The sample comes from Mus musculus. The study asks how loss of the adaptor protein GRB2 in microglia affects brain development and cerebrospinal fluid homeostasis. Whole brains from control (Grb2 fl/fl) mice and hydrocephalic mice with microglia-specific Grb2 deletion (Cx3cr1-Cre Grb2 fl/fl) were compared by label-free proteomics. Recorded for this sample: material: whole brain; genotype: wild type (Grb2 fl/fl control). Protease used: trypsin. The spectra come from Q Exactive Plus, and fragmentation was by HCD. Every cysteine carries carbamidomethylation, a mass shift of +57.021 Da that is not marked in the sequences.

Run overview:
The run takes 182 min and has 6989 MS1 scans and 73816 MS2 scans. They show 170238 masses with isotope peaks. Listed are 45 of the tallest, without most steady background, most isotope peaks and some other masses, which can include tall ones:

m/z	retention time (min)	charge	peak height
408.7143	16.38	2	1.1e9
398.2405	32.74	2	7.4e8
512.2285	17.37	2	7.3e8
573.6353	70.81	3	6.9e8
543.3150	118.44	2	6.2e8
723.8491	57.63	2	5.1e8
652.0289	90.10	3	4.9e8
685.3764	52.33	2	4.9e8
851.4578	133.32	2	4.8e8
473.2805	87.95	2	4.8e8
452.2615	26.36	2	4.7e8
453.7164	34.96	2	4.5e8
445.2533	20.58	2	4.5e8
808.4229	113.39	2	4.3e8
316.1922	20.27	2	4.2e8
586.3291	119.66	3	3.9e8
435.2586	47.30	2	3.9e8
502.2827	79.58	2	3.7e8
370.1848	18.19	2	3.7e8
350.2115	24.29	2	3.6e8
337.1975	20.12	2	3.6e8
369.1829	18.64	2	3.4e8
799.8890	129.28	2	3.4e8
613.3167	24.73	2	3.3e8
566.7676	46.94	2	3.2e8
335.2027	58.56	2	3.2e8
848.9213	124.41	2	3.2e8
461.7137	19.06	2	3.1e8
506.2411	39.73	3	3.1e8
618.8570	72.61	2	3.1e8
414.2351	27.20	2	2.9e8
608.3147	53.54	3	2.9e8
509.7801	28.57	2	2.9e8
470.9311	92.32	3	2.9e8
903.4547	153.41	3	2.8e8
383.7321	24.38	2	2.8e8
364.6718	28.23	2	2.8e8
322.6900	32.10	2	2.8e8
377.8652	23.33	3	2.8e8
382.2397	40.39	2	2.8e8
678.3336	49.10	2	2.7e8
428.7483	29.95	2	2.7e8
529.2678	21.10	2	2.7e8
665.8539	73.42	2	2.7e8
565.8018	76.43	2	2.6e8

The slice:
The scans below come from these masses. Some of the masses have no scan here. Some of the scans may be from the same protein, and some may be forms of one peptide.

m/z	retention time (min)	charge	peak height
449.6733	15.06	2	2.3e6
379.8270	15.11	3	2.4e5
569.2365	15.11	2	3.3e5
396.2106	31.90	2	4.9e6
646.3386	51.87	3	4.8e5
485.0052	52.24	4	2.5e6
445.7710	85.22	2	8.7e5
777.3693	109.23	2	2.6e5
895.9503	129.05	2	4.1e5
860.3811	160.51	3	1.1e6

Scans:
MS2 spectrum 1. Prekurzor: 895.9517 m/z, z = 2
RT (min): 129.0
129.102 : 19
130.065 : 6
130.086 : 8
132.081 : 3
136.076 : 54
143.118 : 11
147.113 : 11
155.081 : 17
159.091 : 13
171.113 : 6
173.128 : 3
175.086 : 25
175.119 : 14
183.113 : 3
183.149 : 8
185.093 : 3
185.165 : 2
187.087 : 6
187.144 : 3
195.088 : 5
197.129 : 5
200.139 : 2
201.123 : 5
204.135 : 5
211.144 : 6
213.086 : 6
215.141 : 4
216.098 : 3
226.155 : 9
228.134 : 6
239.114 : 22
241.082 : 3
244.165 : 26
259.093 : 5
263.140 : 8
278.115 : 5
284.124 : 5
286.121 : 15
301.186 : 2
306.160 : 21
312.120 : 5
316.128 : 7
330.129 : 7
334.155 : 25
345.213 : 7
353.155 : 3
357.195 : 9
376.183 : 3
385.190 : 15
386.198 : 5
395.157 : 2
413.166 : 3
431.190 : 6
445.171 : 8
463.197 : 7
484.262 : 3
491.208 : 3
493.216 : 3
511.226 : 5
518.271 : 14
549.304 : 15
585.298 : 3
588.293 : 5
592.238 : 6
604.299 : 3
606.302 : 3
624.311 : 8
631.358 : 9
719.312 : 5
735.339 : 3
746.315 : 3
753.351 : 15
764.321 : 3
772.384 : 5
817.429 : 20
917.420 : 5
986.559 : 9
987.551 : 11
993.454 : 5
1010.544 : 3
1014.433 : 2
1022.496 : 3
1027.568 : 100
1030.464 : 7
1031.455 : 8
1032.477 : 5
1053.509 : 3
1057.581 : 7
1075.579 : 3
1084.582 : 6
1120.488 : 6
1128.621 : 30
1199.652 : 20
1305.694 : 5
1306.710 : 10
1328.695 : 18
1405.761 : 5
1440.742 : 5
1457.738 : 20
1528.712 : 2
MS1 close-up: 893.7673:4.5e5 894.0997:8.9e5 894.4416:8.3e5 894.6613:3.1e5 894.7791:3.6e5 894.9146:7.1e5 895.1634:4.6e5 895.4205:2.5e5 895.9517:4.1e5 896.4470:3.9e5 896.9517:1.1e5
Possible peptides:
1) FWEEATPIWITNQR (90%)
Protein: Ectonucleotide pyrophosphatase/phosphodiesterase family member 5 (Enpp5, Q9EQG7)
Explained peaks: 159.091 [immonium W]; 175.119 [y1]; 306.160 [a2]; 312.120 [int(EEA-H2O)]; 330.129 [int(EEA)]; 334.155 [b2]; 445.171 [int(WEE)]; 463.197 [b3]; 518.271 [y4]; 592.238 [b4]; 631.358 [y5]; 746.315 [b6-H2O]; 764.321 [b6]; 817.429 [y6]; 1010.544 [y8-NH3]; 1027.568 [y8]; 1128.621 [y9]; 1199.652 [y10]; 1328.695 [y11]; 1457.738 [y12]

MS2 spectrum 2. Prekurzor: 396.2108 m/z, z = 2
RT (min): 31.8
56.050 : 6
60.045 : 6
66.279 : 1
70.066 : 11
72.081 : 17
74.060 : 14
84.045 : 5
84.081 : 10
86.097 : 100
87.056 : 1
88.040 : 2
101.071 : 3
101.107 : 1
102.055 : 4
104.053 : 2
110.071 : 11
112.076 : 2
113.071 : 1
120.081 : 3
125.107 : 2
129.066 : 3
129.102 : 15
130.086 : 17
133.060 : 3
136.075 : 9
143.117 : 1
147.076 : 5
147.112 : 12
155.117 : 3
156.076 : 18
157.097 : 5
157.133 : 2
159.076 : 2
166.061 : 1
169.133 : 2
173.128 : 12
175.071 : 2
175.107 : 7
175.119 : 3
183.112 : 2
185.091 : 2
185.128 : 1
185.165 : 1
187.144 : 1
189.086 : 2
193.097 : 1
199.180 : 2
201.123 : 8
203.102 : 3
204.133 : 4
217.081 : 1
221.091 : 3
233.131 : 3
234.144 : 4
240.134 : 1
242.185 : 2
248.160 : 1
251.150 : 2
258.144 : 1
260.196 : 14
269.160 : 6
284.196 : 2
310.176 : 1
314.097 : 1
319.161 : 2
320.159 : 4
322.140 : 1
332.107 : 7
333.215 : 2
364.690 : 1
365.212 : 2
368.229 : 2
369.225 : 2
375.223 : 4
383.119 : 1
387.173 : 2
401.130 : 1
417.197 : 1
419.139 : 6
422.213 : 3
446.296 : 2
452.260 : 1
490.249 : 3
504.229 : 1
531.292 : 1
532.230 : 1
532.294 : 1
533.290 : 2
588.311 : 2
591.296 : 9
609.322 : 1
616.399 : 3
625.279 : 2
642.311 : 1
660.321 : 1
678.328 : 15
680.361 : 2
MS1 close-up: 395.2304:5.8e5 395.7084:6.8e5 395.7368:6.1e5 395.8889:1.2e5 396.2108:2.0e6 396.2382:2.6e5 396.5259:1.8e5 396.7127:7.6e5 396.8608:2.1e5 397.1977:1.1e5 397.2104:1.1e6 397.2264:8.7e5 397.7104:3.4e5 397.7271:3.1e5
Possible peptides:
1) LSTDDLK (99%)
Protein: Sodium channel regulatory subunit beta-2 (Scn2b, Q56A07)
Explained peaks: 60.045 [immonium S]; 74.060 [immonium T]; 84.081 [immonium K-NH3]; 86.097 [immonium L/I]; 88.040 [immonium D]; 101.107 [immonium K]; 129.102 [y1-H2O]; 130.086 [y1-NH3]; 147.112 [y1]; 173.128 [a2]; 183.112 [b2-H2O]; 189.086 [int(ST)]; 201.123 [b2]; 217.081 [int(TD)]; 242.185 [y2-H2O]; 260.196 [y2]; 314.097 [int(TDD-H2O)]; 332.107 [int(TDD)]; 375.223 [y3]; 417.197 [b4]; 419.139 [int(STDD)]; 490.249 [y4]; 591.296 [y5]; 660.321 [y6-H2O]; 678.328 [y6]

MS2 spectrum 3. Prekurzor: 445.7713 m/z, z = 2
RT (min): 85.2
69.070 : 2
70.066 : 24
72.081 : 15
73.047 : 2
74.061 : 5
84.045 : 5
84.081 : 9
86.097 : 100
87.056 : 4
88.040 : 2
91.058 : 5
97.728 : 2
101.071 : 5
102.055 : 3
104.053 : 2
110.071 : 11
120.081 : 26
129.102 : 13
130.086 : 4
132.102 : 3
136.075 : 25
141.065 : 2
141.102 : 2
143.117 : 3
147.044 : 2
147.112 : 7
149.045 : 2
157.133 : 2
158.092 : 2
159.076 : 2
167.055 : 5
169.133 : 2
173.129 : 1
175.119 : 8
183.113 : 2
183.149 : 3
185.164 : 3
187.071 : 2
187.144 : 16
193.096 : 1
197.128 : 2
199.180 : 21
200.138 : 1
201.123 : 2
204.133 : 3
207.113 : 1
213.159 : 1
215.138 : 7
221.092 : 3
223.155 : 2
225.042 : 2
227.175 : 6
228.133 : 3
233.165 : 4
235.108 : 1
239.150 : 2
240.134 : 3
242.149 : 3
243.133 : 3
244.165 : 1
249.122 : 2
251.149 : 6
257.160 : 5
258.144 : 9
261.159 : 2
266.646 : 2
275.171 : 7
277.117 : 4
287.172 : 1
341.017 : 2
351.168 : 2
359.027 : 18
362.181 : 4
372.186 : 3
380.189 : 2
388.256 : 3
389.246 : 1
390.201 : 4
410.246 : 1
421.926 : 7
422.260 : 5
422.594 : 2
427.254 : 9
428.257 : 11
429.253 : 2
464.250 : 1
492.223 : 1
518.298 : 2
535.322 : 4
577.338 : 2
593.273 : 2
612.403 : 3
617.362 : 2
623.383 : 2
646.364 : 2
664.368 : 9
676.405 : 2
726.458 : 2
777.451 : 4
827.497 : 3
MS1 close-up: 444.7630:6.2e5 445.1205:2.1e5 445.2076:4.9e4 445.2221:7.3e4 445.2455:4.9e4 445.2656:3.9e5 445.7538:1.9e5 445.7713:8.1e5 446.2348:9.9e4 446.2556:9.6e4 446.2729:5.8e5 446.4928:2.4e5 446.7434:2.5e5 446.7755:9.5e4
Possible peptides:
1) LLEFIQK (99%)
Protein: Elongator complex protein 4 (Elp4, Q9ER73)
Explained peaks: 84.045 [immonium E-H2O]; 84.081 [immonium K-NH3]; 86.097 [immonium L/I]; 101.071 [immonium Q]; 102.055 [immonium E]; 120.081 [immonium F]; 129.102 [y1-H2O]; 130.086 [y1-NH3]; 147.112 [y1]; 199.180 [a2]; 227.175 [b2]; 257.160 [y2-H2O]; 258.144 [y2-NH3]; 275.171 [y2]; 388.256 [y3]; 390.201 [int(LEF)]; 518.298 [y4-NH3]; 535.322 [y4]; 664.368 [y5]; 777.451 [y6]

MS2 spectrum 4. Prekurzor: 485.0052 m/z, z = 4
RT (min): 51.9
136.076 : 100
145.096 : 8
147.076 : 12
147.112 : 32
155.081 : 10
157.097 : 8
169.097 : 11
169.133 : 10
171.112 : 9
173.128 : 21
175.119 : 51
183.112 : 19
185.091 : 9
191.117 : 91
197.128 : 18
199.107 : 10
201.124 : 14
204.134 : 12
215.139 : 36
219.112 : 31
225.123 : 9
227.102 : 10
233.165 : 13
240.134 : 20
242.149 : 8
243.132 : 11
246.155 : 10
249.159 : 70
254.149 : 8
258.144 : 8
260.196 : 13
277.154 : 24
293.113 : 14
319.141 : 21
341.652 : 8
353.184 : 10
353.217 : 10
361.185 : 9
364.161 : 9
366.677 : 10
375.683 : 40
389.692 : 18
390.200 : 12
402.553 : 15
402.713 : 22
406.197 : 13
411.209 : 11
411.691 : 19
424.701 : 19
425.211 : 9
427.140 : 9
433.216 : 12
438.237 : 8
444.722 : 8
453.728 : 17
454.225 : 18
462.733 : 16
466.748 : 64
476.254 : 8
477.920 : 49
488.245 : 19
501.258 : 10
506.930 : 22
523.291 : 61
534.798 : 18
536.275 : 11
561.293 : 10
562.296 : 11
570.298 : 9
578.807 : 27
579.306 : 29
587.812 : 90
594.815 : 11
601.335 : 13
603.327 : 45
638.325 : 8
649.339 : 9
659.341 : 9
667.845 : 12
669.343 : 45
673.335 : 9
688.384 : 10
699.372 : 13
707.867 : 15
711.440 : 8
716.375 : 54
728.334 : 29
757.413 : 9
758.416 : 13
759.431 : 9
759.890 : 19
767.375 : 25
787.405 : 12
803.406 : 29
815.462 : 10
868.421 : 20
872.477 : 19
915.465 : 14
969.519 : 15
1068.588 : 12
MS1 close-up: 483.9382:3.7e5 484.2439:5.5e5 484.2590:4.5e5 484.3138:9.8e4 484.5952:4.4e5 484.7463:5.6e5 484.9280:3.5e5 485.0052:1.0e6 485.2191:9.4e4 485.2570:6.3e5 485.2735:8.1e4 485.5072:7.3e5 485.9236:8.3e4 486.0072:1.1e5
Possible peptides:
1) AFLSSPEHVNRPINGNGK (99%)
Protein: Glutathione S-transferase P 1 (Gstp1, P19157) (or a close relative)
Explained peaks: 147.112 [y1]; 191.117 [a2]; 204.134 [y2]; 219.112 [b2]; 364.161 [int(PEH)]; 402.553 [y11^3]; 477.920 [y13^3]; 488.245 [b5-H2O]; 506.930 [y14^3]; 534.798 [y10^2]; 594.815 [y11-NH3^2]; 603.327 [y11^2]; 659.341 [b12-H2O^2]; 667.845 [y12^2]; 699.372 [y7]; 707.867 [y13-NH3^2]; 716.375 [y13^2]; 759.890 [y14^2]; 803.406 [y15^2]; 969.519 [y9]; 1068.588 [y10]

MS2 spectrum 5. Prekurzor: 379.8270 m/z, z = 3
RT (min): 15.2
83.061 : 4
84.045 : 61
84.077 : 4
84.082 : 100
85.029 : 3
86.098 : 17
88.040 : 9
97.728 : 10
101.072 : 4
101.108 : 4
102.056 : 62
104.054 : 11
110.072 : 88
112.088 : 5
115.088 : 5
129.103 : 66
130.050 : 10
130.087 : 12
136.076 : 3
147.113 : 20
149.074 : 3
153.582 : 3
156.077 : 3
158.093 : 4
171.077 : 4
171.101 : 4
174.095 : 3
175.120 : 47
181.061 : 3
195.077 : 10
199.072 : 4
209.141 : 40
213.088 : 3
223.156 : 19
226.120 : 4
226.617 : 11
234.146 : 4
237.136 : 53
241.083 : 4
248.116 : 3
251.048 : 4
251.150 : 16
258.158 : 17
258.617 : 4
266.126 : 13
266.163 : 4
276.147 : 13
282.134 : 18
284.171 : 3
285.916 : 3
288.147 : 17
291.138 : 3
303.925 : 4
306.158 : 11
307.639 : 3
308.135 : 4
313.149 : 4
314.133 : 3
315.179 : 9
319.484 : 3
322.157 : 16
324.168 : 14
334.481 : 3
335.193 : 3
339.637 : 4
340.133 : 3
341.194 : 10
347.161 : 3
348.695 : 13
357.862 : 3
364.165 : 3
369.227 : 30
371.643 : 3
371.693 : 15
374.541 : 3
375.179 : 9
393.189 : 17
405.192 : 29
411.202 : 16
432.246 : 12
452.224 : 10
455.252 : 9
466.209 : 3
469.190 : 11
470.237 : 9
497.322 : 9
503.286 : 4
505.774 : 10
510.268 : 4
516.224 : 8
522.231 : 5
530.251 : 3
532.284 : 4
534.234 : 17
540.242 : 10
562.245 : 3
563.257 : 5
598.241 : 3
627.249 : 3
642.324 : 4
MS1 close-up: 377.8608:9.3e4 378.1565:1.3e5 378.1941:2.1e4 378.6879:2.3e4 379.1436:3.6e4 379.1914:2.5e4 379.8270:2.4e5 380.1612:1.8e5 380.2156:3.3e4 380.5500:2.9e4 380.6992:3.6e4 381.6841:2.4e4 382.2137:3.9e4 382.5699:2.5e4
Possible peptides:
1) HVSSEEM(ox)M(ox)R (99%)
Protein: Transcription elongation factor A protein-like 3 (Tceal3, Q8R0A5) (or a close relative)
Explained peaks: 84.045 [immonium E-H2O]; 102.056 [immonium E]; 104.054 [immonium M]; 110.072 [immonium H]; 112.088 [immonium R-NH3]; 153.582 [b3-H2O^2]; 158.093 [y1-NH3]; 175.120 [y1]; 209.141 [a2]; 237.136 [b2]; 258.158 [y2-CH4SO]; 306.158 [b3-H2O]; 322.157 [y2]; 324.168 [b3]; 393.189 [b4-H2O]; 405.192 [y3-CH4SO]; 411.202 [b4]; 469.190 [y3]; 522.231 [b5-H2O]; 534.234 [y4-CH4SO]; 540.242 [b5]; 598.241 [y4]

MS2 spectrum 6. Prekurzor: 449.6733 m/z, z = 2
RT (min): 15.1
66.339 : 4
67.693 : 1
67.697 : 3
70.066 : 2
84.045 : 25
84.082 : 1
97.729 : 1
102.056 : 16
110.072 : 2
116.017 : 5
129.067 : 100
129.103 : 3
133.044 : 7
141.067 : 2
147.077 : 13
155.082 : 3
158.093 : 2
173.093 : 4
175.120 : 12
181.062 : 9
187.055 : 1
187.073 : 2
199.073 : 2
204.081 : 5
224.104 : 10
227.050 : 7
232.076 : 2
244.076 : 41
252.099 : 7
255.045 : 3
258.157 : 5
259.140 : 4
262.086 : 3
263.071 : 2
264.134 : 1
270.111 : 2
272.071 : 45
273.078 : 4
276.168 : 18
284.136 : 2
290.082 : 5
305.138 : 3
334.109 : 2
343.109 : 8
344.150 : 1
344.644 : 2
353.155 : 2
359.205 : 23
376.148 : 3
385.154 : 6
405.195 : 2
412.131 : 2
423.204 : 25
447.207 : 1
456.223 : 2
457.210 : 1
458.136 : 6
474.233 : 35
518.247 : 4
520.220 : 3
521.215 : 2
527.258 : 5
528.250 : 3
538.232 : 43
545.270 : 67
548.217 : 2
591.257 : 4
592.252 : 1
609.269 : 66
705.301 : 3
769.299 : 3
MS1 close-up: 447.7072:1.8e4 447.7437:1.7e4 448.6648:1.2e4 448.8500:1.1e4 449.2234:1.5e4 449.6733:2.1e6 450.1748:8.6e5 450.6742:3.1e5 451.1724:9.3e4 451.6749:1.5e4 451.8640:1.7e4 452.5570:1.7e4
Possible peptides:
1) ECADM(ox)TR (99%)
Protein: Transcription elongation factor A protein-like 3 (Tceal3, Q8R0A5) (or a close relative)
Explained peaks: 84.045 [immonium E-H2O]; 102.056 [a1]; 133.044 [immonium C(cam)]; 158.093 [y1-NH3]; 175.120 [y1]; 258.157 [y2-H2O]; 259.140 [y2-NH3]; 262.086 [a2]; 272.071 [b2-H2O]; 276.168 [y2]; 290.082 [b2]; 305.138 [y5^2]; 334.109 [int(ADM(ox))]; 343.109 [b3-H2O]; 353.155 [y6-CH4SO^2]; 359.205 [y3-CH4SO]; 376.148 [y6-H2O^2]; 385.154 [y6^2]; 405.195 [y3-H2O]; 423.204 [y3]; 458.136 [b4-H2O]; 474.233 [y4-CH4SO]; 520.220 [y4-H2O]; 538.232 [y4]; 545.270 [y5-CH4SO]; 591.257 [y5-H2O]; 609.269 [y5]; 705.301 [y6-CH4SO]; 769.299 [y6]

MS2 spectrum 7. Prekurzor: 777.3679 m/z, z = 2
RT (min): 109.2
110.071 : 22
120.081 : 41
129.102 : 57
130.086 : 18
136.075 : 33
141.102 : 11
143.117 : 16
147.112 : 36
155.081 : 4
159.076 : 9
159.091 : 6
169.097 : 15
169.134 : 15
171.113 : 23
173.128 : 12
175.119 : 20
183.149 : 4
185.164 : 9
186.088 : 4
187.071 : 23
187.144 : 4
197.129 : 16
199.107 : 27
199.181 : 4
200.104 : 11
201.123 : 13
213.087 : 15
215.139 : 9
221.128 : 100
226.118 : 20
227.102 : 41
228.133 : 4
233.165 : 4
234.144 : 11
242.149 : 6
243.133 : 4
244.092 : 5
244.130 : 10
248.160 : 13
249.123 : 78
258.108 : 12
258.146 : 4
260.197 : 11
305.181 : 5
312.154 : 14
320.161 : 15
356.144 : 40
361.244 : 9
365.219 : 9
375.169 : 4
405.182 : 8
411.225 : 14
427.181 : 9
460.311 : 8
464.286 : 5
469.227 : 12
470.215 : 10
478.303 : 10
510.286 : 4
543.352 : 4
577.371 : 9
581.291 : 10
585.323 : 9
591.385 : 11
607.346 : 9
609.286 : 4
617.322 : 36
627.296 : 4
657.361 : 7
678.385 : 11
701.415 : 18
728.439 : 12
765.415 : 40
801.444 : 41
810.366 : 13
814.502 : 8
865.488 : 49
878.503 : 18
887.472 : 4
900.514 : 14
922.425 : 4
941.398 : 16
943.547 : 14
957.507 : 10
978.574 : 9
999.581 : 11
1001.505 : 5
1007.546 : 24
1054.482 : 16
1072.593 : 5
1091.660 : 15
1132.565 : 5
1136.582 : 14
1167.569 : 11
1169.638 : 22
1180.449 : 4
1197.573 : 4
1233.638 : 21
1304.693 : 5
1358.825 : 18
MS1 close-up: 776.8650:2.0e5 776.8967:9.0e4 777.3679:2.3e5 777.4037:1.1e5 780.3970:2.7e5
Possible peptides:
1) GEAQLLMNDFESAK picked at isotope +1 (85%)
Protein: Peptidyl-prolyl cis-trans isomerase FKBP5 (Fkbp5, Q64378)
Explained peaks: 120.081 [immonium F]; 129.102 [y1-H2O]; 130.086 [y1-NH3]; 147.112 [y1]; 159.076 [a2]; 187.071 [b2]; 201.123 [y2-NH3]; 258.108 [b3]; 305.181 [y3]; 581.291 [y5]; 810.366 [y7]; 941.398 [y8]; 1054.482 [y9]; 1167.569 [y10]

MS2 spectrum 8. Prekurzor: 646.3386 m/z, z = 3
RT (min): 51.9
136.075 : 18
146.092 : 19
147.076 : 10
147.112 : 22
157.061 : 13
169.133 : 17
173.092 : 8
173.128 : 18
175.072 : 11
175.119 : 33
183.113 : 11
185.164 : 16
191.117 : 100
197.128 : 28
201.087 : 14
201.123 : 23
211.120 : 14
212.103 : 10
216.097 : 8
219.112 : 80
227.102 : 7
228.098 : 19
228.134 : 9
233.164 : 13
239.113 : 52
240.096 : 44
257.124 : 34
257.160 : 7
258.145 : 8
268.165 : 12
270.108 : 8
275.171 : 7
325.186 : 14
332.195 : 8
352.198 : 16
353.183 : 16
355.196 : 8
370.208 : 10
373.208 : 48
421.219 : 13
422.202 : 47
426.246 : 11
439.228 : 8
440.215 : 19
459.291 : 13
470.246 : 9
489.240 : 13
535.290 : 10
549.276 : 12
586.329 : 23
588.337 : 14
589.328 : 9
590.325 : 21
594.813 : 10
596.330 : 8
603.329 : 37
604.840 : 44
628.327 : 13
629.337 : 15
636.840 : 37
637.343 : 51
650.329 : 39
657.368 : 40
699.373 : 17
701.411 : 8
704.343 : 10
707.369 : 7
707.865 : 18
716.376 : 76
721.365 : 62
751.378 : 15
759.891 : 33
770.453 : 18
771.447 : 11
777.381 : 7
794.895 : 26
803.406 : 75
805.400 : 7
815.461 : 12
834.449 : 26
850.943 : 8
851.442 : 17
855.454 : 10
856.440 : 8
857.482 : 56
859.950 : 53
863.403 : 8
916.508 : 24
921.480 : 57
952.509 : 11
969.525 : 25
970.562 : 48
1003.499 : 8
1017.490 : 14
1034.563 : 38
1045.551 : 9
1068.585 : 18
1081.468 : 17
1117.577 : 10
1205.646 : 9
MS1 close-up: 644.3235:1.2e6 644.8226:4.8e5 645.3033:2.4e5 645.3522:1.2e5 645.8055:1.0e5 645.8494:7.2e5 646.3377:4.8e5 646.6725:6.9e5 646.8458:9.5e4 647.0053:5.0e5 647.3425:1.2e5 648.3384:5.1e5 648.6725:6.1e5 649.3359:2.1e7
The same neutral mass as scan 4, at another charge and at about the same time. Recurring here: scan 4's y1, y7, y9, y10, y11^2, y13^2, y14^2 and y15^2.
Possible peptides:
1) AFLSSPEHVNRPINGNGK (99%)
Protein: Glutathione S-transferase P 1 (Gstp1, P19157) (or a close relative)
Explained peaks: 147.112 [y1]; 191.117 [a2]; 219.112 [b2]; 325.186 [int(PIN)]; 332.195 [b3]; 489.240 [y5]; 594.813 [y11-NH3^2]; 603.329 [y11^2]; 699.373 [y7]; 707.369 [y13-H2O^2]; 707.865 [y13-NH3^2]; 716.376 [y13^2]; 751.378 [y14-NH3^2]; 759.891 [y14^2]; 794.895 [y15-NH3^2]; 803.406 [y15^2]; 850.943 [y16-H2O^2]; 851.442 [y16-NH3^2]; 859.950 [y16^2]; 969.525 [y9]; 1068.585 [y10]; 1205.646 [y11]
Likely also present: QQISLATQM(ox)VR/2 at m/z 645.85, with 175.119 [y1]; 257.124 [b2]; 370.208 [b3]; 421.219 [y3]; 650.329 [y5]; 721.365 [y6]; 834.449 [y7]; 921.480 [y8]; 1034.563 [y9]

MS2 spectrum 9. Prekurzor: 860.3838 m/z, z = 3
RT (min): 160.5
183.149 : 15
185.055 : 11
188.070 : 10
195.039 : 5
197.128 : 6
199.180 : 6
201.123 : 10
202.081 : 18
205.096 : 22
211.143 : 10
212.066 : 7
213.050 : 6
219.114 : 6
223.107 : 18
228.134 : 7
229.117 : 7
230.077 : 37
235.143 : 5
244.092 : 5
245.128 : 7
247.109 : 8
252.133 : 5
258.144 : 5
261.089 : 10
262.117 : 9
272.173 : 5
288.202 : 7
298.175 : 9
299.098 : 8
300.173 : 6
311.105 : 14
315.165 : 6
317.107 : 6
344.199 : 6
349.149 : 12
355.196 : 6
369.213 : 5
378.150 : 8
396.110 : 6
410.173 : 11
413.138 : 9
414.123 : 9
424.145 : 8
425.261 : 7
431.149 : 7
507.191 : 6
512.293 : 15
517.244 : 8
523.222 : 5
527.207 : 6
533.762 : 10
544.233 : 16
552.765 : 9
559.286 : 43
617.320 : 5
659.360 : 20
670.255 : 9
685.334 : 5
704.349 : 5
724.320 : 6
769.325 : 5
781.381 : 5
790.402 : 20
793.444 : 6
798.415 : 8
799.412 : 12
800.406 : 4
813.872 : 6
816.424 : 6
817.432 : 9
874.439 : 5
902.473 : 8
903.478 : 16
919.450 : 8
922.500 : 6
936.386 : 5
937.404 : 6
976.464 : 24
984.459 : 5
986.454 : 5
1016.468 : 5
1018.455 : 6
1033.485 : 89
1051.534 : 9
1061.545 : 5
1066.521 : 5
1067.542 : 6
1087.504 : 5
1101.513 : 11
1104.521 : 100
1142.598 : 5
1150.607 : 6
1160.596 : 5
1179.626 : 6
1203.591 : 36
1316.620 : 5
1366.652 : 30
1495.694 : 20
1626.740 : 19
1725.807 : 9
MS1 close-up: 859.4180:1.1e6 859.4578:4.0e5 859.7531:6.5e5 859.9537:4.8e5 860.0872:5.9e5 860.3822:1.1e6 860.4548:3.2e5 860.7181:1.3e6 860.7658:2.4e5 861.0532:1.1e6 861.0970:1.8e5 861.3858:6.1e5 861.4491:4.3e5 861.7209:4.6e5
Possible peptides:
1) DNSNLYM(ox)VMEYVAGGEMFSHLR (98%)
Protein: cAMP-dependent protein kinase catalytic subunit alpha (Prkaca, P05132)
Explained peaks: 202.081 [a2]; 212.066 [b2-H2O]; 213.050 [b2-NH3]; 219.114 [int(M(ox)V-CO)]; 228.134 [int(NL)]; 230.077 [b2]; 244.092 [int(GGE)]; 247.109 [int(M(ox)V)]; 261.089 [int(ME)]; 288.202 [y2]; 299.098 [b3-H2O]; 311.105 [int(YM(ox))]; 315.165 [int(SNL)]; 317.107 [b3]; 378.150 [int(M(ox)VM)]; 410.173 [int(YM(ox)V)]; 413.138 [b4-H2O]; 414.123 [b4-NH3]; 425.261 [y3]; 431.149 [b4]; 507.191 [int(M(ox)VME)]; 512.293 [y4]; 517.244 [y9^2]; 523.222 [int(VMEY)]; 527.207 [b5-NH3]; 544.233 [b5]; 552.765 [y10^2]; 659.360 [y5]; 790.402 [y6]; 813.872 [y14^2]; 919.450 [y7]; 976.464 [y8]; 986.454 [y17-CH4SO^2]; 1016.468 [y9-NH3]; 1018.455 [y17^2]; 1033.485 [y9]; 1087.504 [y10-NH3]; 1104.521 [y10]; 1203.591 [y11]; 1366.652 [y12]; 1495.694 [y13]; 1626.740 [y14]; 1725.807 [y15]

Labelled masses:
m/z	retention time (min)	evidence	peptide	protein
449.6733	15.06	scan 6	ECADM(ox)TR	Tceal3 (or a close relative)
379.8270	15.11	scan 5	HVSSEEM(ox)M(ox)R	Tceal3 (or a close relative)
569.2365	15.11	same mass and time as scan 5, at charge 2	HVSSEEM(ox)M(ox)R	Tceal3 (or a close relative)
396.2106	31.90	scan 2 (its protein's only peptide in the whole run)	LSTDDLK	Scn2b (rests on one peptide)
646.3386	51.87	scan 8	AFLSSPEHVNRPINGNGK	Gstp1 (or a close relative)
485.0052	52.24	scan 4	AFLSSPEHVNRPINGNGK	Gstp1 (or a close relative)
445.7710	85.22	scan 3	LLEFIQK	Elp4
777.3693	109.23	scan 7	GEAQLLMNDFESAK picked at isotope +1	Fkbp5
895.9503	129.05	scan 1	FWEEATPIWITNQR	Enpp5
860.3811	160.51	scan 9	DNSNLYM(ox)VMEYVAGGEMFSHLR	Prkaca

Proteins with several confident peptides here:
- Scans 5 and 6: 2 peptides of Transcription elongation factor A protein-like 3 (Tceal3, Q8R0A5). These scans cover residues 132-147 of its 200 residues. Each could also come from a close relative.